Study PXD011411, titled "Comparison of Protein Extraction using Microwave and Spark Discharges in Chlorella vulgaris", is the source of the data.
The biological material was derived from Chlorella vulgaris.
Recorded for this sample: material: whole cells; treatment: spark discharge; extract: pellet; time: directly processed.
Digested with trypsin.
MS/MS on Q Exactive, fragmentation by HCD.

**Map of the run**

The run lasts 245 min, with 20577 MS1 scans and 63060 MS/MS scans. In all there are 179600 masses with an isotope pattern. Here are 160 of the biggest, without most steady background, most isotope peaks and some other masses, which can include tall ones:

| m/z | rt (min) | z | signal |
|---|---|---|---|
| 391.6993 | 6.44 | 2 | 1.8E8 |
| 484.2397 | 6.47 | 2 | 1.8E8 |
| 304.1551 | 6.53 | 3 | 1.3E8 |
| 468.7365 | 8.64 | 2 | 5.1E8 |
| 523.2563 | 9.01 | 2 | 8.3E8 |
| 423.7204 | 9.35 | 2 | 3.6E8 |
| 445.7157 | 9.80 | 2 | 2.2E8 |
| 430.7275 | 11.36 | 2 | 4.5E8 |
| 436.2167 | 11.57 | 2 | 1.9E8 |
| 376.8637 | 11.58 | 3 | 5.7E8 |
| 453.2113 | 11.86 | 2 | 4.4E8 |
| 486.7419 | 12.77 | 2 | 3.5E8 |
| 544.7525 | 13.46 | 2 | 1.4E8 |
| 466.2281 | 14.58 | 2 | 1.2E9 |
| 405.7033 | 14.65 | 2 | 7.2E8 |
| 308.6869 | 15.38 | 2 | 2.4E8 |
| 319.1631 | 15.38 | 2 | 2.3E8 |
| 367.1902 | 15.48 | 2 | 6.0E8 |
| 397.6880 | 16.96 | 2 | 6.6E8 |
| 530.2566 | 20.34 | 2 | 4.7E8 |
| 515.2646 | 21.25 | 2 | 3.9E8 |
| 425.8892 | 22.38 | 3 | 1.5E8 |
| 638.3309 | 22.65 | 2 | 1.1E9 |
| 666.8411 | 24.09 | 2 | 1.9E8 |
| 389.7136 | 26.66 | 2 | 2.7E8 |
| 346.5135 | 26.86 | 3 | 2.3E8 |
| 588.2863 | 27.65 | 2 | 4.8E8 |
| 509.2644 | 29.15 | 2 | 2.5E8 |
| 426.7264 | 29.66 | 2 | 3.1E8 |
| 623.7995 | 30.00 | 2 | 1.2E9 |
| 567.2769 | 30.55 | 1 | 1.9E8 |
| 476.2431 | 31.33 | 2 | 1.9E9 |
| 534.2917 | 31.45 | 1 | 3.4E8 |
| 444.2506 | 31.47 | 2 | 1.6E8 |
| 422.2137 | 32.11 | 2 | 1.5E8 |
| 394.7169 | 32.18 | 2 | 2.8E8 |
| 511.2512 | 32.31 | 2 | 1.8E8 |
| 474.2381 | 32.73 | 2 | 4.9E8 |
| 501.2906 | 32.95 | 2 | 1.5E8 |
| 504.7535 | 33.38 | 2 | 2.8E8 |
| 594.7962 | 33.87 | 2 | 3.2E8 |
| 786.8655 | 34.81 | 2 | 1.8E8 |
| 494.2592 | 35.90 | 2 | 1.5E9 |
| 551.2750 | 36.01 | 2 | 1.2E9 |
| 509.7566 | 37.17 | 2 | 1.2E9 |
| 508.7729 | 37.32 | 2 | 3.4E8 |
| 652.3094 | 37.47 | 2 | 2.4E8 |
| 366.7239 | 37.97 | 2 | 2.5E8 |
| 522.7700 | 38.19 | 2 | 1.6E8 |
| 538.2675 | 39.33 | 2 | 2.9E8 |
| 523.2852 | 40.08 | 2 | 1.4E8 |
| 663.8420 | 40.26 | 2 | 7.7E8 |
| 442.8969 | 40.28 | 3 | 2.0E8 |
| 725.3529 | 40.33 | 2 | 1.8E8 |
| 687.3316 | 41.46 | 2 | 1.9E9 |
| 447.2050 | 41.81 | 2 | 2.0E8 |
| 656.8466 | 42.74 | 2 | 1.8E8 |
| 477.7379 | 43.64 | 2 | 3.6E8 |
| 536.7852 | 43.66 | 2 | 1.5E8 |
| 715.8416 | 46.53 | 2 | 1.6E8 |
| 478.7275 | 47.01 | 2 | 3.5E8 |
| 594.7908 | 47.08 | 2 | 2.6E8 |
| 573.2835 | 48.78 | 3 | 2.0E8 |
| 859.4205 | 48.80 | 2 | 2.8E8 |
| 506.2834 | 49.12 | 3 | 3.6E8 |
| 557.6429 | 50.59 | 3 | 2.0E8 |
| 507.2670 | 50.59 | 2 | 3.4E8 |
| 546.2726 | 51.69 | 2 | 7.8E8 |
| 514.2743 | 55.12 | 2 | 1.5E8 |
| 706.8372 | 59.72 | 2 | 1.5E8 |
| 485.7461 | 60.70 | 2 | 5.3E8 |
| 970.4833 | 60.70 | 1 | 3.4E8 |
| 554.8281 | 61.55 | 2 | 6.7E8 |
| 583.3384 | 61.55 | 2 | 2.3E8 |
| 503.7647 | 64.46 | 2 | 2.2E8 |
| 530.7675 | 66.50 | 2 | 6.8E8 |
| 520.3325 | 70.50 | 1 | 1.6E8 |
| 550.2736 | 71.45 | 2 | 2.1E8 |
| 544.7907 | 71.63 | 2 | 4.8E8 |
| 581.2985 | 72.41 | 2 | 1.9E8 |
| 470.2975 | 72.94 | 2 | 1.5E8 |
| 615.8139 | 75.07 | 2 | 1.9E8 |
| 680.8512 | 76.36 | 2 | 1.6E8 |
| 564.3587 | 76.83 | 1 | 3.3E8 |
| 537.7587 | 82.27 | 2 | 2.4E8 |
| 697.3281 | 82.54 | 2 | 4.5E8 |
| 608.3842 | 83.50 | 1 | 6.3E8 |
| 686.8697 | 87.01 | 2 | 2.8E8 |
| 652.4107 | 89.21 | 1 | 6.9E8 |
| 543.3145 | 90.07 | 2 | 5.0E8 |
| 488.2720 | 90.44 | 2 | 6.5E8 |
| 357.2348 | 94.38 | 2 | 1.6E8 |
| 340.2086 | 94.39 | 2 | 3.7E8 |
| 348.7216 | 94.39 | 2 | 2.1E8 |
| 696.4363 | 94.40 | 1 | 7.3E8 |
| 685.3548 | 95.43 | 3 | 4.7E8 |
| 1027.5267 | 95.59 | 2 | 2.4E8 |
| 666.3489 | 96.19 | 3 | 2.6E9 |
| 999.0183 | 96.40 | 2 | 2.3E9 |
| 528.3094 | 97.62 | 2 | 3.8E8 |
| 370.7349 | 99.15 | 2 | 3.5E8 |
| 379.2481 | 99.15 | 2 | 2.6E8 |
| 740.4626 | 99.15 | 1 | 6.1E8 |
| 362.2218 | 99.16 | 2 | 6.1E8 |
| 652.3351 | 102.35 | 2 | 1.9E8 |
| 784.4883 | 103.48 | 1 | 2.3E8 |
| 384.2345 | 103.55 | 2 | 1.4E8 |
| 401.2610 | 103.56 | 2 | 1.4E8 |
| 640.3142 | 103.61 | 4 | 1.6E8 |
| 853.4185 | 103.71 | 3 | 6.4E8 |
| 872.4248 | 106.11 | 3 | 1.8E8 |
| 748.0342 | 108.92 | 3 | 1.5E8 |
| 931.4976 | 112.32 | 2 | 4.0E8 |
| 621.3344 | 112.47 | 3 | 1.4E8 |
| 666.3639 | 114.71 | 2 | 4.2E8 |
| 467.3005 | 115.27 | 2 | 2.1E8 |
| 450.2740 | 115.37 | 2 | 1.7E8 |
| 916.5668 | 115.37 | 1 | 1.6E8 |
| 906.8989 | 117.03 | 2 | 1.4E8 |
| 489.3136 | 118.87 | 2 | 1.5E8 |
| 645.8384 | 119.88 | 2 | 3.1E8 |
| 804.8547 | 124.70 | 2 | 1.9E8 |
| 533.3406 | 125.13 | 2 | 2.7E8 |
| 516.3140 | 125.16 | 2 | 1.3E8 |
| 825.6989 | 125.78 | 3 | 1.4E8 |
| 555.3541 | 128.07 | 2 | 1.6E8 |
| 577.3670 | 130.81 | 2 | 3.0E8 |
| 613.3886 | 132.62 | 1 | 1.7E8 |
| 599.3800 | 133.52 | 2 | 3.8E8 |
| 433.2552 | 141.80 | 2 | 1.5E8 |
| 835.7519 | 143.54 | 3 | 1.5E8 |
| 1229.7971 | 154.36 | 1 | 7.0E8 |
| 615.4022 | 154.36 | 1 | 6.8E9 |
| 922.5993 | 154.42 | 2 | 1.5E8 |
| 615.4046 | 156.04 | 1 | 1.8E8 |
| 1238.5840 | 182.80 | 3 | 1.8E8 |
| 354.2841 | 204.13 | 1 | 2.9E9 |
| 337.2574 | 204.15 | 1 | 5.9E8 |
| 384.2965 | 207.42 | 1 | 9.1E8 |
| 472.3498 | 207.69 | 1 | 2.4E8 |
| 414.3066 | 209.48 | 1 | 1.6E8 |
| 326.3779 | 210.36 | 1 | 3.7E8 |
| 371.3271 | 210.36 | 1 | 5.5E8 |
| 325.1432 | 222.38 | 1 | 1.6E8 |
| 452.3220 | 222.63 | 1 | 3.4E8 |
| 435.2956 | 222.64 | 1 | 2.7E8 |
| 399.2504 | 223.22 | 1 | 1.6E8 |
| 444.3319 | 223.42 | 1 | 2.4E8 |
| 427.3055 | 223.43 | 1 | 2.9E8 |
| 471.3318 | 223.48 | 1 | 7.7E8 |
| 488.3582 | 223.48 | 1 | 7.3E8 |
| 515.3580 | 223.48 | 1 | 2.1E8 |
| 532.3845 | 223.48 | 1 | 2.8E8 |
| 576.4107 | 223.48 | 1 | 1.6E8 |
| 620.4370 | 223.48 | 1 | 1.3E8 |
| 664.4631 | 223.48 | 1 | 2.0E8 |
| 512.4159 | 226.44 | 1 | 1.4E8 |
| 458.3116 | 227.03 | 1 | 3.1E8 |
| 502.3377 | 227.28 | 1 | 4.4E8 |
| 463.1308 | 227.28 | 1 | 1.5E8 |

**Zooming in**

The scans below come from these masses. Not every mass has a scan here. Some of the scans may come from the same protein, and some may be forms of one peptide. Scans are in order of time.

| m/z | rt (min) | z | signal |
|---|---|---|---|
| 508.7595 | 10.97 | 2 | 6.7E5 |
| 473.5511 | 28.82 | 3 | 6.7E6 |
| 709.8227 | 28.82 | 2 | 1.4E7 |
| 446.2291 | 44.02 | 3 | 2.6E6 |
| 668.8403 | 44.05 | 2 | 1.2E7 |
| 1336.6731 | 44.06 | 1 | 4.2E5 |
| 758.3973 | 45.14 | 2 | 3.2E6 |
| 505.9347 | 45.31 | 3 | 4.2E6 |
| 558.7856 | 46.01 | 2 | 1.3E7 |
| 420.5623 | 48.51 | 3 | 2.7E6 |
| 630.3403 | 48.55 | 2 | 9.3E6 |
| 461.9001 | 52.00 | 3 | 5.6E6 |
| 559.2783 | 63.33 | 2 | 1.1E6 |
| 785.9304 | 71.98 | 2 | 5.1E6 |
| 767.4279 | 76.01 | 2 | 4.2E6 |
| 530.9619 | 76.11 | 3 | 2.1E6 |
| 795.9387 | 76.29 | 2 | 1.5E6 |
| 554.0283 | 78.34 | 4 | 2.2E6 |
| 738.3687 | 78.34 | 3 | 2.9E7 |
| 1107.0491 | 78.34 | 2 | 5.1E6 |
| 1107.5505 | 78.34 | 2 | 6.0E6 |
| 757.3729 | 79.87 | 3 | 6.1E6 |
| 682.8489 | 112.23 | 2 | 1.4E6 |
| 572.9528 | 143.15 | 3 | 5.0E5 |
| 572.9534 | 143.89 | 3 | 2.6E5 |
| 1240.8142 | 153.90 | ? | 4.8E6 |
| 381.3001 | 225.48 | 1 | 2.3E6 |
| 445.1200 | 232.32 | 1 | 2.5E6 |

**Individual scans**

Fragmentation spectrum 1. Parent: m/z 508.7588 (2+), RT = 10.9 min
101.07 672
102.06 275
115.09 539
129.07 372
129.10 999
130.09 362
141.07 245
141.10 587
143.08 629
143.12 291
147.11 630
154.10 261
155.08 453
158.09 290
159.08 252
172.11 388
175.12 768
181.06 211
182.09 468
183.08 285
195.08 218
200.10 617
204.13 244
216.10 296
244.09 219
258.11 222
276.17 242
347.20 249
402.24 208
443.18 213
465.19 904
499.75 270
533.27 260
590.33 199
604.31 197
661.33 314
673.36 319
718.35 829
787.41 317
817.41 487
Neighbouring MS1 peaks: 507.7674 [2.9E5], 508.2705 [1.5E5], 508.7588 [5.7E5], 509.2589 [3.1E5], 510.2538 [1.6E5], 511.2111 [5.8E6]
Sequences that fit:
* QAVGGAADTAR (prob. 99%)
Ion assignments: a1 at 101.07 | y1-NH3 at 158.09 | a2 at 172.11 | y1 at 175.12 | b2-H2O at 182.09 | b2-NH3 at 183.08 | b2 at 200.10 | internal AAD at 258.11 | y3 at 347.20 | precursor-H2O++ at 499.75 | y5 at 533.27 | y6 at 604.31 | y7 at 661.33 | y8 at 718.35 | y9 at 817.41

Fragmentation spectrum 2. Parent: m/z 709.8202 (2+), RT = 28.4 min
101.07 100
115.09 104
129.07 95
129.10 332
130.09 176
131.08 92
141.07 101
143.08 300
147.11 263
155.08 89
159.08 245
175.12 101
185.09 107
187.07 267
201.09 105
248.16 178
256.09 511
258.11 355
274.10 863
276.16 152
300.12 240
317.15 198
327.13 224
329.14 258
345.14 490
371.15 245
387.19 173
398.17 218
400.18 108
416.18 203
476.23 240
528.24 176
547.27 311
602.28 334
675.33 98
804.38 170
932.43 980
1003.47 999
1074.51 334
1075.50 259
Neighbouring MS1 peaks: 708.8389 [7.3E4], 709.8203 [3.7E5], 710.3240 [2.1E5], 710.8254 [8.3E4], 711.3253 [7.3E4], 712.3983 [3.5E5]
Sequences that fit:
* ASDAAAGAEQAAEEK (prob. 99%)
Ion assignments: Imm-Q at 101.07 | internal AA-CO at 115.09 | internal AG at 129.07 | y1-H2O at 129.10 | y1-NH3 at 130.09 | a2 at 131.08 | b2-H2O at 141.07 | internal AA at 143.08 | y1 at 147.11 | b2 at 159.08 | internal DA at 187.07 | internal AE at 201.09 | b3-H2O at 256.09 | internal EQ at 258.11 | b3 at 274.10 | y2 at 276.16 | a4 at 317.15 | b4-H2O at 327.13 | internal AEQ at 329.14 | b4 at 345.14 | y3-H2O at 387.19 | b5-H2O at 398.17 | internal AEQA at 400.18 | b5 at 416.18 | y4 at 476.23 | y5 at 547.27 | y6 at 675.33 | y7 at 804.38 | y9 at 932.43 | y10 at 1003.47 | y11 at 1074.51

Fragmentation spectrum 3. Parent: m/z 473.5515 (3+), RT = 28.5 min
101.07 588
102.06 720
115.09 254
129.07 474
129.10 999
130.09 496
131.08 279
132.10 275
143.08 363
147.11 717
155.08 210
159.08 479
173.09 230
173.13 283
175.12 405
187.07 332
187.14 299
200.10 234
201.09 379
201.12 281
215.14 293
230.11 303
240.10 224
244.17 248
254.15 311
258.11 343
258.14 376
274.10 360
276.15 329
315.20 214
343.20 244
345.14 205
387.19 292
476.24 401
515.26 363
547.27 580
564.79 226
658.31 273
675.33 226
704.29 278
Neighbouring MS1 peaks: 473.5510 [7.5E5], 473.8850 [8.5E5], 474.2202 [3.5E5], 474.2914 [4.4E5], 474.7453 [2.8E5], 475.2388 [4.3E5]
Same neutral mass as scan 2, in a different charge state and at about the same time. Shared peaks include scan 2's b2, b3, b4, y1, y2, y4, y5 and y6.
Sequences that fit:
* ASDAAAGAEQAAEEK (prob. 99%)
Ion assignments: Imm-Q at 101.07 | Imm-E at 102.06 | y1-H2O at 129.10 | y1-NH3 at 130.09 | a2 at 131.08 | y1 at 147.11 | b2 at 159.08 | internal AAG at 200.10 | internal DAA at 258.11 | y2-H2O at 258.14 | b3 at 274.10 | y2 at 276.15 | b4 at 345.14 | y3-H2O at 387.19 | y4 at 476.24 | y5 at 547.27 | y6-NH3 at 658.31 | y6 at 675.33

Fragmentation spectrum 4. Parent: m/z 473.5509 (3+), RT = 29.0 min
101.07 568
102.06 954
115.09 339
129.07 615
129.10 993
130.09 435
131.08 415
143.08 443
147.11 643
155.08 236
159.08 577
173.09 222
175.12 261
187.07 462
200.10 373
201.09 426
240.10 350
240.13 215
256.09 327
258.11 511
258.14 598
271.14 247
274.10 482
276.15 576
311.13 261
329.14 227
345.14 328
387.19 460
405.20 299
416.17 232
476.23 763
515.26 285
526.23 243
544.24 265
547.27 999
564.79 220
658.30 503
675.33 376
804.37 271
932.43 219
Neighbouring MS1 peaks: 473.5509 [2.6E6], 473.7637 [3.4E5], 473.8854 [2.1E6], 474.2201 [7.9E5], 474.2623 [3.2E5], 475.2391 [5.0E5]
Same precursor as scan 3. Recurring here: scan 3's b2, b3, b4, y1, y2, y4, y5 and y6.
Sequences that fit:
* ASDAAAGAEQAAEEK (prob. 99%)
Ion assignments: Imm-Q at 101.07 | Imm-E at 102.06 | internal AA-CO at 115.09 | internal AG at 129.07 | y1-H2O at 129.10 | y1-NH3 at 130.09 | a2 at 131.08 | internal AA at 143.08 | y1 at 147.11 | b2 at 159.08 | internal AE-CO at 173.09 | internal DA at 187.07 | internal QA at 200.10 | internal AE at 201.09 | internal EQ-H2O at 240.10 | b3-H2O at 256.09 | internal EQ at 258.11 | y2-H2O at 258.14 | internal QAA at 271.14 | b3 at 274.10 | y2 at 276.15 | b4 at 345.14 | y3-H2O at 387.19 | y3 at 405.20 | b5 at 416.17 | y4 at 476.23 | b7-H2O at 526.23 | b7 at 544.24 | y5 at 547.27 | y6-NH3 at 658.30 | y6 at 675.33 | y7 at 804.37 | y9 at 932.43

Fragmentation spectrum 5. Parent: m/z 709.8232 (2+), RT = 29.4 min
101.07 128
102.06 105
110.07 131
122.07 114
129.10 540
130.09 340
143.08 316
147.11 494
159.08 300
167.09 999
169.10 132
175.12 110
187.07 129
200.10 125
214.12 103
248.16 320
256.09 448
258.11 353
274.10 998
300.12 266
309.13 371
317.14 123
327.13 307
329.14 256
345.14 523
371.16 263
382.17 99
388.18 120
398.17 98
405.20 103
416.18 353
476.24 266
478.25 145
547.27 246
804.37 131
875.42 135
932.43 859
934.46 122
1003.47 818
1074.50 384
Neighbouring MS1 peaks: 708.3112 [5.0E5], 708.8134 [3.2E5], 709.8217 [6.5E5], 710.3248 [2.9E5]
The same neutral mass as scan 3, in a different charge state. Shared peaks include that scan's b2, b3, b4, y1, y4 and y5.
Sequences that fit:
* ASDAAAGAEQAAEEK (prob. 99%)
Ion assignments: Imm-Q at 101.07 | Imm-E at 102.06 | y1-H2O at 129.10 | y1-NH3 at 130.09 | internal AA at 143.08 | y1 at 147.11 | b2 at 159.08 | internal DA at 187.07 | internal QA at 200.10 | internal AAA at 214.12 | b3-H2O at 256.09 | internal EQ at 258.11 | b3 at 274.10 | a4 at 317.14 | b4-H2O at 327.13 | internal AEQ at 329.14 | b4 at 345.14 | a5 at 388.18 | b5-H2O at 398.17 | y3 at 405.20 | b5 at 416.18 | y4 at 476.24 | y5 at 547.27 | y7 at 804.37 | y8 at 875.42 | y9 at 932.43 | y10 at 1003.47 | y11 at 1074.50

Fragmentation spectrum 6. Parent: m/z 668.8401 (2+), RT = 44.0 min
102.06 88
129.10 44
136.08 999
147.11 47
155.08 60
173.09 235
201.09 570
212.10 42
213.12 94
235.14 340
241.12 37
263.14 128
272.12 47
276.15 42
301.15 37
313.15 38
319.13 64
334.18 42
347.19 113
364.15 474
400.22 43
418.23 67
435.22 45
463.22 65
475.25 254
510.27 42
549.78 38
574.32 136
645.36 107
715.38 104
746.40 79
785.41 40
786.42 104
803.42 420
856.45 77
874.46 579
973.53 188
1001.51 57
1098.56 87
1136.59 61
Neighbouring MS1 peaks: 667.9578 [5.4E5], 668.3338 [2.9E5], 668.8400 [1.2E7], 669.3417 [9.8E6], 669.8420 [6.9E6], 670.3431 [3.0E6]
Sequences that fit:
* AEYVAGTAVGAAEK (prob. 99%)
Ion assignments: Imm-E at 102.06 | y1-H2O at 129.10 | Imm-Y at 136.08 | y1 at 147.11 | a2 at 173.09 | b2 at 201.09 | internal YV-CO at 235.14 | internal YV at 263.14 | internal AAE at 272.12 | y2 at 276.15 | internal AGTA at 301.15 | internal YVA at 334.18 | y3 at 347.19 | b3 at 364.15 | y4-H2O at 400.22 | y4 at 418.23 | a4 at 435.22 | b4 at 463.22 | y5 at 475.25 | y6 at 574.32 | y7 at 645.36 | y8 at 746.40 | y9-H2O at 785.41 | y9 at 803.42 | y10-H2O at 856.45 | y10 at 874.46 | y11 at 973.53 | y12 at 1136.59

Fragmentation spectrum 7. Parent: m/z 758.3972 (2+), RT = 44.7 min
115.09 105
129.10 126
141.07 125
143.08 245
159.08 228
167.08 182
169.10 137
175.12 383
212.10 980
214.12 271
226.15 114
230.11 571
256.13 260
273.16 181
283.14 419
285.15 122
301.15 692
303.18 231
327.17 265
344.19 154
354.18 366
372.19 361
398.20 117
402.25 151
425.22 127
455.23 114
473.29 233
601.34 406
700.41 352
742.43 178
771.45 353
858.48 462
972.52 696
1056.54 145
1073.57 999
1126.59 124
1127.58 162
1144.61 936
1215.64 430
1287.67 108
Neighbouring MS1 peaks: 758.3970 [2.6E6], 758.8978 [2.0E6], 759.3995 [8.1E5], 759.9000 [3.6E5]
Sequences that fit:
* ASAAAATNSAVQAVQR (prob. 99%)
Ion assignments: internal AA-CO at 115.09 | b2-H2O at 141.07 | internal AA at 143.08 | b2 at 159.08 | y1 at 175.12 | b3-H2O at 212.10 | internal AAA at 214.12 | b3 at 230.11 | a4 at 273.16 | b4-H2O at 283.14 | internal AAAA at 285.15 | b4 at 301.15 | y2 at 303.18 | a5 at 344.19 | b5-H2O at 354.18 | b5 at 372.19 | y3 at 402.25 | b6-H2O at 425.22 | y4 at 473.29 | y5 at 601.34 | y6 at 700.41 | y7 at 771.45 | y8 at 858.48 | y9 at 972.52 | y10-NH3 at 1056.54 | y10 at 1073.57 | y11-H2O at 1126.59 | y11-NH3 at 1127.58 | y11 at 1144.61 | y12 at 1215.64

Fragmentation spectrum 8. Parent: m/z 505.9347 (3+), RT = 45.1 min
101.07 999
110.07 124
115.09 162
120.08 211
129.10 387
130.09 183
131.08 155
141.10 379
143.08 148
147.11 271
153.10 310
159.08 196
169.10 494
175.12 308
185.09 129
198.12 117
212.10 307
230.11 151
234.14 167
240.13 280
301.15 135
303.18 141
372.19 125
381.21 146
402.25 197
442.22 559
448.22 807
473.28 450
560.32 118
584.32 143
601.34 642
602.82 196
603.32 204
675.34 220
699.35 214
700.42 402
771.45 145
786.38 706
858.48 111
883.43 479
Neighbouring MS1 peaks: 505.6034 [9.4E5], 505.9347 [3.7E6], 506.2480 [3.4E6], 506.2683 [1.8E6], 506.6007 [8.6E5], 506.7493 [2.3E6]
The same neutral mass as scan 7, at another charge and at about the same time. Recurring here: scan 7's y1, y2, y3, y4, y5, y6, y7 and y8.
Sequences that fit:
* ASAAAATNSAVQAVQR (prob. 99%)
Ion assignments: Imm-Q at 101.07 | a2 at 131.08 | b2 at 159.08 | y1 at 175.12 | b3-H2O at 212.10 | b3 at 230.11 | b4 at 301.15 | y2 at 303.18 | b5 at 372.19 | y3 at 402.25 | y4 at 473.28 | y5-NH3 at 584.32 | y5 at 601.34 | y6 at 700.42 | y7 at 771.45 | y8 at 858.48

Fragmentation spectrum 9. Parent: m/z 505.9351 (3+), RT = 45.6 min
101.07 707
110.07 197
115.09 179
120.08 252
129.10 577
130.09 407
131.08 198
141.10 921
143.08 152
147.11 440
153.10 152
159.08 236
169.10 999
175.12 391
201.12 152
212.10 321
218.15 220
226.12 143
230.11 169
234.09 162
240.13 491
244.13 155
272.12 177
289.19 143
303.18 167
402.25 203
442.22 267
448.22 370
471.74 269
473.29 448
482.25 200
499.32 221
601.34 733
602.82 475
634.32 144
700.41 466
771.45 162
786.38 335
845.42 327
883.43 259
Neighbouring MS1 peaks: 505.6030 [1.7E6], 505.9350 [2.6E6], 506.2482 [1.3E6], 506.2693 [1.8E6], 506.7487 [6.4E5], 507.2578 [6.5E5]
The same precursor as scan 8. Shared peaks include that scan's b3, y1, y2, y3, y4, y5, y6 and y7.
Sequences that fit:
* ASAAAATNSAVQAVQR (prob. 99%)
Ion assignments: Imm-Q at 101.07 | a2 at 131.08 | b2 at 159.08 | y1 at 175.12 | b3-H2O at 212.10 | internal AAT-H2O at 226.12 | b3 at 230.11 | internal AAT at 244.13 | y2 at 303.18 | y3 at 402.25 | y4 at 473.29 | y15+++ at 482.25 | y5 at 601.34 | y6 at 700.41 | y7 at 771.45

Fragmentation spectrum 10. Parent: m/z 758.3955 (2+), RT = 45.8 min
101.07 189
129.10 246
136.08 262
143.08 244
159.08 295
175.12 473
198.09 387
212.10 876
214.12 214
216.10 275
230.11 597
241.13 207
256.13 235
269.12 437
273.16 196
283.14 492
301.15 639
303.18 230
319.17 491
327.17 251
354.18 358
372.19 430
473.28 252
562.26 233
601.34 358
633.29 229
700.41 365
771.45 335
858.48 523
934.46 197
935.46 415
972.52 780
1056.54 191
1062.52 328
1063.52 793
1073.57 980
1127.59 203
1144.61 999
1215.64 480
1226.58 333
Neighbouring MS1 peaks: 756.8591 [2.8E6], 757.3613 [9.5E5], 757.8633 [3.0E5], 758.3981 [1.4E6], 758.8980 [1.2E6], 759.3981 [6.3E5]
Same precursor as scan 7. Shared peaks include that scan's y5, y6, y7, y8, y9, y10, y11 and y12.
Sequences that fit:
* ASAAAATNSAVQAVQR (prob. 99%)
Ion assignments: Imm-Q at 101.07 | internal AA at 143.08 | b2 at 159.08 | y1 at 175.12 | internal TN-H2O at 198.09 | b3-H2O at 212.10 | internal AAA at 214.12 | internal TN at 216.10 | b3 at 230.11 | a4 at 273.16 | b4-H2O at 283.14 | b4 at 301.15 | y2 at 303.18 | b5-H2O at 354.18 | b5 at 372.19 | y4 at 473.28 | y5 at 601.34 | y6 at 700.41 | y7 at 771.45 | y8 at 858.48 | y9 at 972.52 | y10-NH3 at 1056.54 | y10 at 1073.57 | y11-NH3 at 1127.59 | y11 at 1144.61 | y12 at 1215.64

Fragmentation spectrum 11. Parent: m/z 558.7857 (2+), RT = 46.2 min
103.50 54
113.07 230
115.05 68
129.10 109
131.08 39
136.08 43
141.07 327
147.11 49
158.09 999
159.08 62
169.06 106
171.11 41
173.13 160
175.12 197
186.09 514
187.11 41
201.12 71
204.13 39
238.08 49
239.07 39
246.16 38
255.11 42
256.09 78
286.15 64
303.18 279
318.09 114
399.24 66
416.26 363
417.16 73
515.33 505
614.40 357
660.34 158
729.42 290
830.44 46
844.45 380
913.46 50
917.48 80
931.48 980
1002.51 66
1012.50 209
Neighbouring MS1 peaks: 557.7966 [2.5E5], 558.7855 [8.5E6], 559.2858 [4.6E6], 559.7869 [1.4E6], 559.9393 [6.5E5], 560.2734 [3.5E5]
Sequences that fit:
* NASDDVVLGAR (prob. 99%)
Ion assignments: internal AS-CO at 131.08 | internal AS-H2O at 141.07 | a2 at 158.09 | internal AS at 159.08 | b2-NH3 at 169.06 | internal LG at 171.11 | y1 at 175.12 | b2 at 186.09 | y2 at 246.16 | b3-H2O at 255.11 | b3-NH3 at 256.09 | y3-NH3 at 286.15 | y3 at 303.18 | internal SDD at 318.09 | y4-NH3 at 399.24 | y4 at 416.26 | internal SDDV at 417.16 | y5 at 515.33 | y6 at 614.40 | y7 at 729.42 | y8 at 844.45 | y9-H2O at 913.46 | y9 at 931.48 | y10 at 1002.51

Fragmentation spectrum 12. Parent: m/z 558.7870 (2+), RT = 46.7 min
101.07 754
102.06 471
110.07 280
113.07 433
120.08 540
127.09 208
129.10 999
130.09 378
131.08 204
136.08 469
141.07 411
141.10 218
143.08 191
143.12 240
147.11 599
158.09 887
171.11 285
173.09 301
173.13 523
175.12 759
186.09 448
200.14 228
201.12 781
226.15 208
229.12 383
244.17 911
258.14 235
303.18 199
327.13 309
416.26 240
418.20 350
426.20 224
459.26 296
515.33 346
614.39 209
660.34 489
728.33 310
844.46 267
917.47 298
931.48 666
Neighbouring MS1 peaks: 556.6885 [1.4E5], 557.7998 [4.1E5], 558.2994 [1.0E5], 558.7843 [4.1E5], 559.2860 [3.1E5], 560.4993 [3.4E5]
The same precursor as scan 11. Recurring here: that scan's b2, y1, y3, y4, y5, y6, y8 and y9.
Sequences that fit:
* NASDDVVLGAR (prob. 99%)
Ion assignments: a2 at 158.09 | y1 at 175.12 | b2 at 186.09 | y3 at 303.18 | y4 at 416.26 | y5 at 515.33 | y6 at 614.39 | y8 at 844.46 | y9 at 931.48

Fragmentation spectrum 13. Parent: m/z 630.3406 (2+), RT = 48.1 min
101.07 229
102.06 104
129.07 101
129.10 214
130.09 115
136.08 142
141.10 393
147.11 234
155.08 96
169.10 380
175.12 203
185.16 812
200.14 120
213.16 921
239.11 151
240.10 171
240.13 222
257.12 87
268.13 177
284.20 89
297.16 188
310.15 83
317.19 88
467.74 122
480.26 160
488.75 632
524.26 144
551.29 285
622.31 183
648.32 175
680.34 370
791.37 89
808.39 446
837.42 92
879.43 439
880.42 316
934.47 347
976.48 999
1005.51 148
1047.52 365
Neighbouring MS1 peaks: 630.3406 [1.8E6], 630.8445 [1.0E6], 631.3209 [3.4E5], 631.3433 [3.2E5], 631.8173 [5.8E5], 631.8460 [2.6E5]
Sequences that fit:
* VLAPAQEAYAAR (prob. 99%)
Ion assignments: Imm-Q at 101.07 | Imm-E at 102.06 | Imm-Y at 136.08 | internal AP-CO at 141.10 | internal AP at 169.10 | y1 at 175.12 | a2 at 185.16 | b2 at 213.16 | internal APA at 240.13 | b3 at 284.20 | internal PAQ at 297.16 | y3 at 317.19 | y4 at 480.26 | y9++ at 488.75 | y10++ at 524.26 | y5 at 551.29 | y6 at 680.34 | y7-NH3 at 791.37 | y7 at 808.39 | y8 at 879.43 | y9 at 976.48 | y10 at 1047.52

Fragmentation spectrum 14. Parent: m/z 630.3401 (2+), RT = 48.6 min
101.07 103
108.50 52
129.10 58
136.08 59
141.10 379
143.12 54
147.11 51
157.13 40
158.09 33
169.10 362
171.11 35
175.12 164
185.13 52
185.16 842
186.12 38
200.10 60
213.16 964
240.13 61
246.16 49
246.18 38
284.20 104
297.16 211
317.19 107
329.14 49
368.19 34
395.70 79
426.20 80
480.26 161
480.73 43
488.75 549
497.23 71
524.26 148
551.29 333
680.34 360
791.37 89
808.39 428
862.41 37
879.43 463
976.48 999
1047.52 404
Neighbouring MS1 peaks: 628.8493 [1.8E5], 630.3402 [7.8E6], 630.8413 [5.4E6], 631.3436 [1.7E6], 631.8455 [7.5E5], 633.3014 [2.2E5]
The same precursor as scan 13. Shared peaks include that scan's y5, y6, y7, y8, y9, y9++, y10 and y10++.
Sequences that fit:
* VLAPAQEAYAAR (prob. 99%)
Ion assignments: Imm-Q at 101.07 | Imm-Y at 136.08 | internal AP-CO at 141.10 | internal LA-CO at 157.13 | y1-NH3 at 158.09 | internal AP at 169.10 | y1 at 175.12 | internal LA at 185.13 | a2 at 185.16 | internal AQ at 200.10 | b2 at 213.16 | internal APA at 240.13 | y2 at 246.16 | b3 at 284.20 | internal PAQ at 297.16 | y3 at 317.19 | internal AQE at 329.14 | internal APAQ at 368.19 | y7-H2O++ at 395.70 | internal PAQE at 426.20 | y4 at 480.26 | y9++ at 488.75 | internal PAQEA at 497.23 | y10++ at 524.26 | y5 at 551.29 | y6 at 680.34 | y7-NH3 at 791.37 | y7 at 808.39 | y8-NH3 at 862.41 | y8 at 879.43 | y9 at 976.48 | y10 at 1047.52

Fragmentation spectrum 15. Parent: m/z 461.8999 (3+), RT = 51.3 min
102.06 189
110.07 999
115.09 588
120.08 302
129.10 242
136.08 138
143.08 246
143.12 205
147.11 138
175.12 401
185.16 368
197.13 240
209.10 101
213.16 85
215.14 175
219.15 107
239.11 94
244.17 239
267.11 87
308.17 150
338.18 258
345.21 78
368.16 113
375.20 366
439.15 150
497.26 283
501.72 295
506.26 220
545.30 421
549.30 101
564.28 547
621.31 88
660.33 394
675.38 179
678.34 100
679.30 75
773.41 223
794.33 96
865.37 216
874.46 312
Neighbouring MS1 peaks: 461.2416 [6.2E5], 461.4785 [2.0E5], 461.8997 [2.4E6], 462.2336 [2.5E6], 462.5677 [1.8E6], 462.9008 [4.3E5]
Sequences that fit:
* AATEHTIDGLAER (prob. 99%)
Ion assignments: Imm-E at 102.06 | Imm-H at 110.07 | a2 at 115.09 | b2 at 143.08 | y1 at 175.12 | internal TI-H2O at 197.13 | internal TI at 215.14 | internal HT at 239.11 | internal EH at 267.11 | internal TEH at 368.16 | y3 at 375.20 | y9-H2O++ at 497.26 | y9++ at 506.26 | y5 at 545.30 | y11++ at 621.31 | y6 at 660.33 | y7 at 773.41 | y8 at 874.46
Apparently also in the isolation window: VIAVHADDPEYR [z=3] - b2 at 213.16 | y2 at 338.18 | y4 at 564.28 | y5 at 679.30 | y6 at 794.33 | y7 at 865.37

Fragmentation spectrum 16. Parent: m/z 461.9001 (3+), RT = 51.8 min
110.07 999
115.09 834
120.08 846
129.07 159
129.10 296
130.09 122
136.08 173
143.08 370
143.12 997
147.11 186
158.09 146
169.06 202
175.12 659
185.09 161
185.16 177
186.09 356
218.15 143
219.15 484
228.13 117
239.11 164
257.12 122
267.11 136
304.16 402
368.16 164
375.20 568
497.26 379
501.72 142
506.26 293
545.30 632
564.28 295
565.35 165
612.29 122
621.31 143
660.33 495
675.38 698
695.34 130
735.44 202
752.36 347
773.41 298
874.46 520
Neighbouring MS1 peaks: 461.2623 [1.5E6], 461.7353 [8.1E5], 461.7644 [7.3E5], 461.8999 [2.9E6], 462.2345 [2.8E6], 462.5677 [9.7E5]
The same precursor as scan 15. Shared peaks include scan 15's y1, y3, y5, y6, y7, y8, y9++ and y11++.
Sequences that fit:
* AATEHTIDGLAER (prob. 99%)
Ion assignments: Imm-H at 110.07 | a2 at 115.09 | b2 at 143.08 | y1-NH3 at 158.09 | y1 at 175.12 | internal HT at 239.11 | internal EH at 267.11 | y2 at 304.16 | internal TEH at 368.16 | y3 at 375.20 | y9-H2O++ at 497.26 | y9++ at 506.26 | y5 at 545.30 | y11++ at 621.31 | y6 at 660.33 | y7 at 773.41 | y8 at 874.46

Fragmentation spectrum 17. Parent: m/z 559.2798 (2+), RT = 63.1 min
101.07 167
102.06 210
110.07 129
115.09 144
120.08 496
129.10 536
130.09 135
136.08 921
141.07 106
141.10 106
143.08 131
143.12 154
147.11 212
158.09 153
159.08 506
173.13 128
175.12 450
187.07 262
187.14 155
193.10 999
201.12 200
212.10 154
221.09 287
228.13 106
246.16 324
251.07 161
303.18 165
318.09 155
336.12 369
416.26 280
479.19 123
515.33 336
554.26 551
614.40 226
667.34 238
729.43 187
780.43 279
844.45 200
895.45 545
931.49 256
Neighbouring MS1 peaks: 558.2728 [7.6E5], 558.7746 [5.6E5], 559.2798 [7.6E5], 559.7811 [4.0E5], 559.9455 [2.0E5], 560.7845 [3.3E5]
Compared with scan 12, the neutral mass is about 0.99 Da heavier. Recurring here: scan 12's y1, y3, y4, y5, y6, y8 and y9. Shifted by that mass: scan 12's b2 to 187.07.
Sequences that fit:
* N[Deamidated]ASDDVVLGAR (prob. 95%)
Ion assignments: y1-NH3 at 158.09 | a2 at 159.08 | y1 at 175.12 | b2 at 187.07 | y2 at 246.16 | y3 at 303.18 | internal SDD at 318.09 | y4 at 416.26 | y5 at 515.33 | y6 at 614.40 | y7 at 729.43 | y8 at 844.45 | y9 at 931.49

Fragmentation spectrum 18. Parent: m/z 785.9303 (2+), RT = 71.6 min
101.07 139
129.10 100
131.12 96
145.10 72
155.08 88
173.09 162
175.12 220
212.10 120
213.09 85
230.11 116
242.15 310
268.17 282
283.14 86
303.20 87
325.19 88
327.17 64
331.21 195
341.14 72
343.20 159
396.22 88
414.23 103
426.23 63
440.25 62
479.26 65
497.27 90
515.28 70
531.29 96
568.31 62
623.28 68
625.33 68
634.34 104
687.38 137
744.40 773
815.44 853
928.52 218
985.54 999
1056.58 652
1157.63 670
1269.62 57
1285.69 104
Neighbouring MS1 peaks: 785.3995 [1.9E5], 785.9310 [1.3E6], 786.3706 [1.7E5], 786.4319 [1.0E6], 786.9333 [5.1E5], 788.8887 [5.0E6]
Sequences that fit:
* ATLQTAGLAGGVAEGVR (prob. 99%)
Ion assignments: Imm-Q at 101.07 | a2 at 145.10 | b2-H2O at 155.08 | b2 at 173.09 | y1 at 175.12 | internal QT-H2O at 212.10 | internal QT at 230.11 | internal LQ at 242.15 | b3-H2O at 268.17 | internal TLQ-H2O at 325.19 | y3 at 331.21 | internal TLQ at 343.20 | b4-H2O at 396.22 | b4 at 414.23 | b5-H2O at 497.27 | b5 at 515.28 | y5 at 531.29 | b6-H2O at 568.31 | b7-H2O at 625.33 | y14-H2O++ at 634.34 | y7 at 687.38 | y8 at 744.40 | y9 at 815.44 | y10 at 928.52 | y11 at 985.54 | y12 at 1056.58 | y13 at 1157.63 | y14 at 1285.69

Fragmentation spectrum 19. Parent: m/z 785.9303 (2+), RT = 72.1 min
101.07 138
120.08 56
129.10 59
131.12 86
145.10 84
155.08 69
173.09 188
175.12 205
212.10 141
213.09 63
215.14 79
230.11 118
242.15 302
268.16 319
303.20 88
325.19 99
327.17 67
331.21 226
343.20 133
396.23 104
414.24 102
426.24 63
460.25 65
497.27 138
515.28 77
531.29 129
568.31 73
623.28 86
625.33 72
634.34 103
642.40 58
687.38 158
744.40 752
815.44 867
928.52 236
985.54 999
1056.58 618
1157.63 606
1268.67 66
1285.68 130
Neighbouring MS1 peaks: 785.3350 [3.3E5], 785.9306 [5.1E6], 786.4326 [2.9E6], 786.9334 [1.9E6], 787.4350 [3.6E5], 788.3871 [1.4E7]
Same precursor as scan 18. Shared peaks include that scan's y7, y8, y9, y10, y11, y12, y13 and y14.
Sequences that fit:
* ATLQTAGLAGGVAEGVR (prob. 99%)
Ion assignments: Imm-Q at 101.07 | a2 at 145.10 | b2-H2O at 155.08 | b2 at 173.09 | y1 at 175.12 | internal QT-H2O at 212.10 | internal TL at 215.14 | internal QT at 230.11 | internal LQ at 242.15 | b3-H2O at 268.16 | internal TLQ-H2O at 325.19 | y3 at 331.21 | internal TLQ at 343.20 | b4-H2O at 396.23 | b4 at 414.24 | y4 at 460.25 | b5-H2O at 497.27 | b5 at 515.28 | y5 at 531.29 | b6-H2O at 568.31 | b7-H2O at 625.33 | y14-H2O++ at 634.34 | y7 at 687.38 | y8 at 744.40 | y9 at 815.44 | y10 at 928.52 | y11 at 985.54 | y12 at 1056.58 | y13 at 1157.63 | y14-NH3 at 1268.67 | y14 at 1285.68

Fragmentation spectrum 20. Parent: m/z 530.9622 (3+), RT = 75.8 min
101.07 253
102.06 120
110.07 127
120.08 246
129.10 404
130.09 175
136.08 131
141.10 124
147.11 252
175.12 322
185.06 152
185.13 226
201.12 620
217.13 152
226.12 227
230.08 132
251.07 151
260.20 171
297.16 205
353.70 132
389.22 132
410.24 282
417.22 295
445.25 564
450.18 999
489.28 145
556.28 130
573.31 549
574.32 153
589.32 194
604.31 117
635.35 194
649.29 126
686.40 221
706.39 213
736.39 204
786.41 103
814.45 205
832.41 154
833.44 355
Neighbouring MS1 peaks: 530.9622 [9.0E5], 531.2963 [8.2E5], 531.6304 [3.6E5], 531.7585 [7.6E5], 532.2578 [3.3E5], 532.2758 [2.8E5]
Sequences that fit:
* [Carbamidomethyl]-APALPGAAAGALQGAAAR (prob. 60%)
* something unlisted (prob. 40%)
Ion assignments: a1 at 101.07 | y1 at 175.12 | b2 at 226.12 | b3 at 297.16 | b4 at 410.24 | y5 at 445.25 | b5-H2O at 489.28 | y6-NH3 at 556.28 | y6 at 573.31 | b7 at 635.35 | y7 at 686.40 | b8 at 706.39 | y9 at 814.45

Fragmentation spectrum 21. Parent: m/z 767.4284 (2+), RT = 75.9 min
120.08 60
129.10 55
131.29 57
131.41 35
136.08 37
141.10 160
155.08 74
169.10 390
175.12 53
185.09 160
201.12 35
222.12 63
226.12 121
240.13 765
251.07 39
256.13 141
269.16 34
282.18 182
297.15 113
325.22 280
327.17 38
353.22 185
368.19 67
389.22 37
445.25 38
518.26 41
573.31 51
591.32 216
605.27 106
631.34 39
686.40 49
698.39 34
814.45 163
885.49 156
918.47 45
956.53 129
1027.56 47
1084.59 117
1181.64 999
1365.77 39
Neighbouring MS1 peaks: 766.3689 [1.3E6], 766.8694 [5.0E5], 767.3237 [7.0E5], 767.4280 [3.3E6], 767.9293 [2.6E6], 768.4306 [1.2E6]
Sequences that fit:
* APALPGAAAGALQGAAAR (prob. 99%)
Ion assignments: a2 at 141.10 | internal PG at 155.08 | b2 at 169.10 | y1 at 175.12 | b3-H2O at 222.12 | internal PGA at 226.12 | b3 at 240.13 | internal PAL at 282.18 | internal PGAA at 297.15 | a4 at 325.22 | b4 at 353.22 | internal PGAAA at 368.19 | y5 at 445.25 | y6 at 573.31 | y14++ at 591.32 | y7 at 686.40 | y9 at 814.45 | y10 at 885.49 | y11 at 956.53 | y12 at 1027.56 | y13 at 1084.59 | y14 at 1181.64 | y16 at 1365.77

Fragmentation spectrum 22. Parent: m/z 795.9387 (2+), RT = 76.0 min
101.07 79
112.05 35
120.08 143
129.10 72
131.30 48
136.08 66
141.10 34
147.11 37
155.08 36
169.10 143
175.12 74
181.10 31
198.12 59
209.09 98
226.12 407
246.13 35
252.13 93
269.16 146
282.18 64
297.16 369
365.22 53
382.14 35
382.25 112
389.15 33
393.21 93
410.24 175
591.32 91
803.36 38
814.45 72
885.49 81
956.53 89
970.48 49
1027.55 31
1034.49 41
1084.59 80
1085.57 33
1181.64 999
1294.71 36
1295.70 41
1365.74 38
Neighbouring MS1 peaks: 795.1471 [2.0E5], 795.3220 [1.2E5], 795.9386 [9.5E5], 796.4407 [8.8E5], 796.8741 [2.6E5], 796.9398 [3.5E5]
Against scan 21, the neutral mass is about 57.02 Da heavier. The peaks in common include that scan's y1, y9, y10, y11, y13, y14 and y14++. Moved by the same mass: scan 21's b2 to 226.12, b3 to 297.16, b4 to 410.24.
Sequences that fit:
* [Carbamidomethyl]-APALPGAAAGALQGAAAR (prob. 65%)
* something unlisted (prob. 35%)
Ion assignments: a1 at 101.07 | internal PA-CO at 141.10 | internal PG at 155.08 | internal PA at 169.10 | y1 at 175.12 | a2 at 198.12 | b2 at 226.12 | a3 at 269.16 | internal PAL at 282.18 | b3 at 297.16 | a4 at 382.25 | b4 at 410.24 | y14++ at 591.32 | y9 at 814.45 | y10 at 885.49 | y11 at 956.53 | y13 at 1084.59 | y14 at 1181.64

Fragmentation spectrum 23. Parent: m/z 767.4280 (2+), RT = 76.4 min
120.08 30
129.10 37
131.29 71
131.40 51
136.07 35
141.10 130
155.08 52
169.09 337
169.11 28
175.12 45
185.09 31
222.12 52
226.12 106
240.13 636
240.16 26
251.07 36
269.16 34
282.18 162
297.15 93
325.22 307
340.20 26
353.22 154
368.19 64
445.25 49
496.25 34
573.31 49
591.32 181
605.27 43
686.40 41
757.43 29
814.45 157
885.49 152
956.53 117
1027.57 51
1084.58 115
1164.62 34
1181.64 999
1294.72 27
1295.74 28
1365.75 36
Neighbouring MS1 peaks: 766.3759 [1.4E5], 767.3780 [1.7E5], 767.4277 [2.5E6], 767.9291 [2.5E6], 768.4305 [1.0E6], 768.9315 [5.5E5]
The same precursor as scan 21. The peaks in common include scan 21's y9, y10, y11, y12, y13, y14, y14++ and y16.
Sequences that fit:
* APALPGAAAGALQGAAAR (prob. 99%)
Ion assignments: b2 at 169.09 | b3-H2O at 222.12 | internal PGA at 226.12 | b3 at 240.13 | internal PAL at 282.18 | internal PGAA at 297.15 | a4 at 325.22 | b4 at 353.22 | internal PGAAA at 368.19 | y5 at 445.25 | y6 at 573.31 | y14++ at 591.32 | y7 at 686.40 | y8 at 757.43 | y9 at 814.45 | y10 at 885.49 | y11 at 956.53 | y12 at 1027.57 | y13 at 1084.58 | y14 at 1181.64 | y15 at 1294.72 | y16 at 1365.75

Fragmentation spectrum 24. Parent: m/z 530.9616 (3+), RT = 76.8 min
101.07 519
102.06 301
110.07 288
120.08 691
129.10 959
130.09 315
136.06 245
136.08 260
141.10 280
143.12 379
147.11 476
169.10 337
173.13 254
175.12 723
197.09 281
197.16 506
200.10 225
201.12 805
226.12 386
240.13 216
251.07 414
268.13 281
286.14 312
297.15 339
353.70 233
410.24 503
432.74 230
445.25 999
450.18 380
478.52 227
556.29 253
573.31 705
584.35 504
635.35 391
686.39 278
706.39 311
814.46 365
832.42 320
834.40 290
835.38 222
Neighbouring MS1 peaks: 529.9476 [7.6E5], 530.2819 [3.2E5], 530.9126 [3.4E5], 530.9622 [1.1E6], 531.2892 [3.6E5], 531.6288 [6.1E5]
Against scan 21, the neutral mass is about 57.02 Da heavier. Shared peaks include scan 21's y1, y5, y6, y7 and y9. Moved by the same mass: that scan's b2 to 226.12, b3 to 297.15, b4 to 410.24.
Sequences that fit:
* [Carbamidomethyl]-APALPGAAAGALQGAAAR (prob. 50%)
* something unlisted (prob. 50%)
Ion assignments: a1 at 101.07 | y1 at 175.12 | internal GAA at 200.10 | b2 at 226.12 | b3 at 297.15 | b4 at 410.24 | y5 at 445.25 | y6-NH3 at 556.29 | y6 at 573.31 | b7 at 635.35 | y7 at 686.39 | b8 at 706.39 | y9 at 814.46

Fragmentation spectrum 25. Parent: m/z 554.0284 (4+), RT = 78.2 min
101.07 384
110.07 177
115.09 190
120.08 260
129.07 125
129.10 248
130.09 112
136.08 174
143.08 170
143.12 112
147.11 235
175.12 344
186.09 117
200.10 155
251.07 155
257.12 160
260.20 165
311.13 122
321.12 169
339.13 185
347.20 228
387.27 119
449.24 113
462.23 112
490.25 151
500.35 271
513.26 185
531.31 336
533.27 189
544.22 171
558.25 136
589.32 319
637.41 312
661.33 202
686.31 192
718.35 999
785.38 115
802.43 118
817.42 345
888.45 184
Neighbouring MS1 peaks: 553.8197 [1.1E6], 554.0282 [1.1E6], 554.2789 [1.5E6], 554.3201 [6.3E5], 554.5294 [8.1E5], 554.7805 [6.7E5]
Against scan 1, the neutral mass is about 1196.58 Da heavier. Recurring here: scan 1's y1, y3, y5, y7, y8 and y9.
Sequences that fit:
* AADTAQQVVGGAQQAVGGAADTAR (prob. 99%)
Ion assignments: Imm-Q at 101.07 | a2 at 115.09 | b2 at 143.08 | y1 at 175.12 | internal GGA at 186.09 | internal GAA at 200.10 | internal GAQ at 257.12 | y3 at 347.20 | y4 at 462.23 | y5 at 533.27 | b6 at 558.25 | y7 at 661.33 | b7 at 686.31 | y8 at 718.35 | b8 at 785.38 | y9 at 817.42 | y10 at 888.45

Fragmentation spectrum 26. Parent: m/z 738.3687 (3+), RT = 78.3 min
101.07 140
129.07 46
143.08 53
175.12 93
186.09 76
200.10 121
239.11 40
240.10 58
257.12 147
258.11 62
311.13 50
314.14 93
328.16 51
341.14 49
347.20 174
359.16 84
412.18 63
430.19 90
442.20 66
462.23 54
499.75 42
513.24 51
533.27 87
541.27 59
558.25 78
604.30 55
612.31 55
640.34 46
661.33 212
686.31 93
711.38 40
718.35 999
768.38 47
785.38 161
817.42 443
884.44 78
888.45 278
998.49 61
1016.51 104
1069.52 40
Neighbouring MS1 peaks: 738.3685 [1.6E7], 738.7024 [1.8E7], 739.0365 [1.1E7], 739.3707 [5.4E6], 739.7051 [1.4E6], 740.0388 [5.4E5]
Same neutral mass as scan 25, at another charge and at about the same time. Shared peaks include scan 25's y1, y3, y4, y5, y7, y8, y9 and y10.
Sequences that fit:
* AADTAQQVVGGAQQAVGGAADTAR (prob. 99%)
Ion assignments: Imm-Q at 101.07 | internal GA at 129.07 | b2 at 143.08 | y1 at 175.12 | internal GGA at 186.09 | internal AQ at 200.10 | b3-H2O at 240.10 | internal QQ at 257.12 | b3 at 258.11 | internal GGAQ at 314.14 | internal AQQ at 328.16 | b4-H2O at 341.14 | y3 at 347.20 | b4 at 359.16 | b5-H2O at 412.18 | b5 at 430.19 | y4 at 462.23 | y11-H2O++ at 499.75 | y5 at 533.27 | b6 at 558.25 | y6 at 604.30 | y7 at 661.33 | b7 at 686.31 | y8 at 718.35 | b8 at 785.38 | y9 at 817.42 | b9 at 884.44 | y10 at 888.45 | b11 at 998.49 | y11 at 1016.51 | b12 at 1069.52

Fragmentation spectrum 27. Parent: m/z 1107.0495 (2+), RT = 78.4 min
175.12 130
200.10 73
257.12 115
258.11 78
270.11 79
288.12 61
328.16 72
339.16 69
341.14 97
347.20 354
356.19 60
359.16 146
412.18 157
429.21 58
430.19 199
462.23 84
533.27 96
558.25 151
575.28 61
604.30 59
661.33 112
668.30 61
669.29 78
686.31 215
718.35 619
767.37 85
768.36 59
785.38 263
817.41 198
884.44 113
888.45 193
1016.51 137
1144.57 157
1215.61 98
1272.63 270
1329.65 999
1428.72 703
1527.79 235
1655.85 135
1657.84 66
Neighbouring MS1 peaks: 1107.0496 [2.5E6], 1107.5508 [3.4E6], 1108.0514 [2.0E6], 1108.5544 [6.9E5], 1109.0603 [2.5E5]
The same neutral mass as scan 25, in a different charge state and at about the same time. The peaks in common include scan 25's y1, y3, y4, y5, y7, y8, y9 and y10.
Sequences that fit:
* AADTAQQVVGGAQQAVGGAADTAR (prob. 99%)
Ion assignments: y1 at 175.12 | internal AQ at 200.10 | internal QQ at 257.12 | b3 at 258.11 | internal ADT-H2O at 270.11 | internal ADT at 288.12 | internal AQQ at 328.16 | b4-H2O at 341.14 | y3 at 347.20 | internal QQV at 356.19 | b4 at 359.16 | b5-H2O at 412.18 | internal TAQQ at 429.21 | b5 at 430.19 | y4 at 462.23 | y5 at 533.27 | b6 at 558.25 | y6 at 604.30 | y7 at 661.33 | b7-H2O at 668.30 | b7-NH3 at 669.29 | b7 at 686.31 | y8 at 718.35 | b8-H2O at 767.37 | b8 at 785.38 | y9 at 817.41 | b9 at 884.44 | y10 at 888.45 | y11 at 1016.51 | y12 at 1144.57 | y13 at 1215.61 | y14 at 1272.63 | y15 at 1329.65 | y16 at 1428.72 | y17 at 1527.79 | y18 at 1655.85

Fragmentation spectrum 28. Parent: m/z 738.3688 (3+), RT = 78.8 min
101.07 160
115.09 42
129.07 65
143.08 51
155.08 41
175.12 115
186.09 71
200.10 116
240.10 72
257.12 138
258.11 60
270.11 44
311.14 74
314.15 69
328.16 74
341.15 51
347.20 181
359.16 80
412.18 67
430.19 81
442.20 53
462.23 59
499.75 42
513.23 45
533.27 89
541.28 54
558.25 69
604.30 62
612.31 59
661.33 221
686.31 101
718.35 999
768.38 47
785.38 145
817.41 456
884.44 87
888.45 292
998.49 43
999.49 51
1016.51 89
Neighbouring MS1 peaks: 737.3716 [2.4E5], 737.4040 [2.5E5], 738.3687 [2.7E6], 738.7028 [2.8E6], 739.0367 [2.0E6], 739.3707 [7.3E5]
The same neutral mass as scan 25, in a different charge state. Recurring here: scan 25's y1, y3, y4, y5, y7, y8, y9 and y10.
Sequences that fit:
* AADTAQQVVGGAQQAVGGAADTAR (prob. 99%)
Ion assignments: Imm-Q at 101.07 | a2 at 115.09 | internal GA at 129.07 | b2 at 143.08 | y1 at 175.12 | internal GGA at 186.09 | internal AQ at 200.10 | b3-H2O at 240.10 | internal QQ at 257.12 | b3 at 258.11 | internal GGAQ at 314.15 | internal AQQ at 328.16 | b4-H2O at 341.15 | y3 at 347.20 | b4 at 359.16 | b5-H2O at 412.18 | b5 at 430.19 | y4 at 462.23 | y11-H2O++ at 499.75 | y5 at 533.27 | b6 at 558.25 | y6 at 604.30 | y7 at 661.33 | b7 at 686.31 | y8 at 718.35 | b8 at 785.38 | y9 at 817.41 | b9 at 884.44 | y10 at 888.45 | b11 at 998.49 | y11-NH3 at 999.49 | y11 at 1016.51

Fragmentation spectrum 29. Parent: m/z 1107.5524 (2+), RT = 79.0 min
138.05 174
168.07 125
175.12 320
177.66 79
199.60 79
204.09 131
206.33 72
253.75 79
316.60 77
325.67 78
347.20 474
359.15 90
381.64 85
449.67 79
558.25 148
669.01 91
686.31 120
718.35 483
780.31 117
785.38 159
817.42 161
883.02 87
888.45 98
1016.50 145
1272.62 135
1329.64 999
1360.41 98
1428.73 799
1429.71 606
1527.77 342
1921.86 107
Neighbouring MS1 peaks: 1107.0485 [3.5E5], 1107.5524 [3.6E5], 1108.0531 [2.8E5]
Sequences that fit:
* AADTAQQVVGGAQQAVGGAADTAR at M+1 (prob. 99%)
Ion assignments: y1 at 175.12 | y3 at 347.20 | b4 at 359.15 | b6 at 558.25 | b7 at 686.31 | y8 at 718.35 | b8 at 785.38 | y9 at 817.42 | y10 at 888.45 | y11 at 1016.50 | y14 at 1272.62 | y15 at 1329.64 | y16 at 1428.73 | y17 at 1527.77

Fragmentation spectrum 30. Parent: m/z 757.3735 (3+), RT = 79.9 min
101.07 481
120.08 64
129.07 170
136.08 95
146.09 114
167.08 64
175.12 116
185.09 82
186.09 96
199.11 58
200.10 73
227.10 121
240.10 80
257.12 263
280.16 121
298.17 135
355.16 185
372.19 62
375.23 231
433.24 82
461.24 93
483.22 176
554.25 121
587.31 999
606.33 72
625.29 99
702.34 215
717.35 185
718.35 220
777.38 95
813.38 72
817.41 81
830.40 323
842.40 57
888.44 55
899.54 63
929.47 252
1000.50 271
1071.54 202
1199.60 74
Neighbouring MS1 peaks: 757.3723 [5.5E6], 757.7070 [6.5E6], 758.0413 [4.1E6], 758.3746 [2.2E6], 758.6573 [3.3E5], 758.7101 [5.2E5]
Sequences that fit:
* [Carbamidomethyl]-AADTAQQVVGGAQQAVGGAADTAR (prob. 35%)
* something unlisted (prob. 65%)
Ion assignments: a1 at 101.07 | b1 at 129.07 | y1 at 175.12 | internal GGA at 186.09 | b2 at 200.10 | internal GAQ at 257.12 | y8 at 718.35 | y9 at 817.41 | b8 at 842.40 | y10 at 888.44 | y23++ at 1071.54

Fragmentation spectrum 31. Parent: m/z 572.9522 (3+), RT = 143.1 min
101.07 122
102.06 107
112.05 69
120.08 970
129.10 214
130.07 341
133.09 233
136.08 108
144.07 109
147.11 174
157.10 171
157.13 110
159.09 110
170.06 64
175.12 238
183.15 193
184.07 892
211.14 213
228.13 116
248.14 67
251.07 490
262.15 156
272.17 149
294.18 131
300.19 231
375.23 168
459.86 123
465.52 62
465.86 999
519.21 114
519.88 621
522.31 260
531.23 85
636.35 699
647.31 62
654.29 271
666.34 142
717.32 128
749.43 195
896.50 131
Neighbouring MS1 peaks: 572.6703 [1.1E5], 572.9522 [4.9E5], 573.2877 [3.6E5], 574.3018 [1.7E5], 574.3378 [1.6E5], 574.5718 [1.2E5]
Sequences that fit:
* VGAGLM[Oxidation]EM[Oxidation]FLNFLSR (prob. 99%)
Ion assignments: Imm-E at 102.06 | Imm-F at 120.08 | a2 at 129.10 | b2 at 157.10 | y1 at 175.12 | b3 at 228.13 | y2 at 262.15 | y3 at 375.23 | y4 at 522.31 | y5 at 636.35 | y6 at 749.43 | y7 at 896.50

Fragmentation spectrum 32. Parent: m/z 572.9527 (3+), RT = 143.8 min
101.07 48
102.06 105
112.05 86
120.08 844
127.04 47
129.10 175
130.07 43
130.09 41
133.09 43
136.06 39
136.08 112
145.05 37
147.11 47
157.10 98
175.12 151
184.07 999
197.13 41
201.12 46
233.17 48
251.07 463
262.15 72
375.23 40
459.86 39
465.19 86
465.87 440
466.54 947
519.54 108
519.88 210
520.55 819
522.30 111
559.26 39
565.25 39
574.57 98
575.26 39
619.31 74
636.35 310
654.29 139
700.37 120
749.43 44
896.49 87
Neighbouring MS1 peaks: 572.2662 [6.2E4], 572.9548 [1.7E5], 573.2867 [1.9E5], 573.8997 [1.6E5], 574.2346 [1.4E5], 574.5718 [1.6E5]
Same precursor as scan 31. Recurring here: scan 31's b2, y1, y2, y3, y4, y5, y6 and y7.
Sequences that fit:
* VGAGLM[Oxidation]EM[Oxidation]FLNFLSR (prob. 99%)
Ion assignments: Imm-E at 102.06 | Imm-F at 120.08 | a2 at 129.10 | b2 at 157.10 | y1 at 175.12 | y2 at 262.15 | y3 at 375.23 | y4 at 522.30 | y5 at 636.35 | y6 at 749.43 | y7 at 896.49

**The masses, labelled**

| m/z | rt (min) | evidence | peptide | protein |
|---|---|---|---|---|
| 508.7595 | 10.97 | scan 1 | QAVGGAADTAR | Uncharacterized protein (A0A9D4TGZ0) |
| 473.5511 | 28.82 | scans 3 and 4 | ASDAAAGAEQAAEEK | Uncharacterized protein (A0A9D4TGZ0) |
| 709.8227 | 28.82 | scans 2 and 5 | ASDAAAGAEQAAEEK | Uncharacterized protein (A0A9D4TGZ0) |
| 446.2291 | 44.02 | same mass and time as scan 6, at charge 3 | AEYVAGTAVGAAEK | Uncharacterized protein (A0A9D4TGZ0) |
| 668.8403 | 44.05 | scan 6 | AEYVAGTAVGAAEK | Uncharacterized protein (A0A9D4TGZ0) |
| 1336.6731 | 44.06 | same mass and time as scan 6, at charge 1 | AEYVAGTAVGAAEK | Uncharacterized protein (A0A9D4TGZ0) |
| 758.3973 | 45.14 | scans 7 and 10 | ASAAAATNSAVQAVQR | Uncharacterized protein (A0A9D4TGZ0) |
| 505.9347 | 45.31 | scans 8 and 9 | ASAAAATNSAVQAVQR | Uncharacterized protein (A0A9D4TGZ0) |
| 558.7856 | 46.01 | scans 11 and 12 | NASDDVVLGAR | Uncharacterized protein (A0A9D4TGZ0) |
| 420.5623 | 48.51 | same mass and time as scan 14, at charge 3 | VLAPAQEAYAAR | Uncharacterized protein (A0A9D4TGZ0) |
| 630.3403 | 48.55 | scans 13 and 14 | VLAPAQEAYAAR | Uncharacterized protein (A0A9D4TGZ0) |
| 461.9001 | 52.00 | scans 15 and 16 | AATEHTIDGLAER | Uncharacterized protein (A0A9D4TGZ0) |
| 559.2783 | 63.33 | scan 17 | N[Deamidated]ASDDVVLGAR | Uncharacterized protein (A0A9D4TGZ0) |
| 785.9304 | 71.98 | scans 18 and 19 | ATLQTAGLAGGVAEGVR | Uncharacterized protein (A0A9D4TGZ0) |
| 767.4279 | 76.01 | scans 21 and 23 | APALPGAAAGALQGAAAR | Uncharacterized protein (A0A9D4TGZ0) |
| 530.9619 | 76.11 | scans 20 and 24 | [Carbamidomethyl]-APALPGAAAGALQGAAAR (uncertain) | Uncharacterized protein (A0A9D4TGZ0), if the peptide is right |
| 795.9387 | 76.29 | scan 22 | [Carbamidomethyl]-APALPGAAAGALQGAAAR (uncertain) | Uncharacterized protein (A0A9D4TGZ0), if the peptide is right |
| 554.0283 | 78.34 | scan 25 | AADTAQQVVGGAQQAVGGAADTAR | Uncharacterized protein (A0A9D4TGZ0) |
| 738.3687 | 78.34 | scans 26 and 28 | AADTAQQVVGGAQQAVGGAADTAR | Uncharacterized protein (A0A9D4TGZ0) |
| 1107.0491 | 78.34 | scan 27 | AADTAQQVVGGAQQAVGGAADTAR | Uncharacterized protein (A0A9D4TGZ0) |
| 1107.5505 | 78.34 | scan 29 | AADTAQQVVGGAQQAVGGAADTAR at M+1 | Uncharacterized protein (A0A9D4TGZ0) |
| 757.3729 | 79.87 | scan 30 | [Carbamidomethyl]-AADTAQQVVGGAQQAVGGAADTAR (only a guess) | Uncharacterized protein (A0A9D4TGZ0), if the peptide is right |
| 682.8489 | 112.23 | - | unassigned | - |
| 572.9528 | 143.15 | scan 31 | VGAGLM[Oxidation]EM[Oxidation]FLNFLSR | Uncharacterized protein (A0A9D4TGZ0) |
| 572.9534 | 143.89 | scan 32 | VGAGLM[Oxidation]EM[Oxidation]FLNFLSR | Uncharacterized protein (A0A9D4TGZ0) |
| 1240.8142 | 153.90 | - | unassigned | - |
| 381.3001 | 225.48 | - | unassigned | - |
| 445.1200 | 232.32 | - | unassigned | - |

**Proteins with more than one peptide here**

- Scans 1, 2, 3, 4, 5, 6, 7, 8, 9, 10, 11, 12, 13, 14, 15, 16, 17, 18, 19, 21, 23, 25, 26, 27, 28, 29, 31 and 32: 11 peptides of Uncharacterized protein (D9Q98_008985, A0A9D4TGZ0). These scans cover residues 297-311, 326-353, 405-422, 452-475, 481-495, 512-539 and 545-571 of its 864 residues. Scans 20, 22, 24 and 30 may belong here too.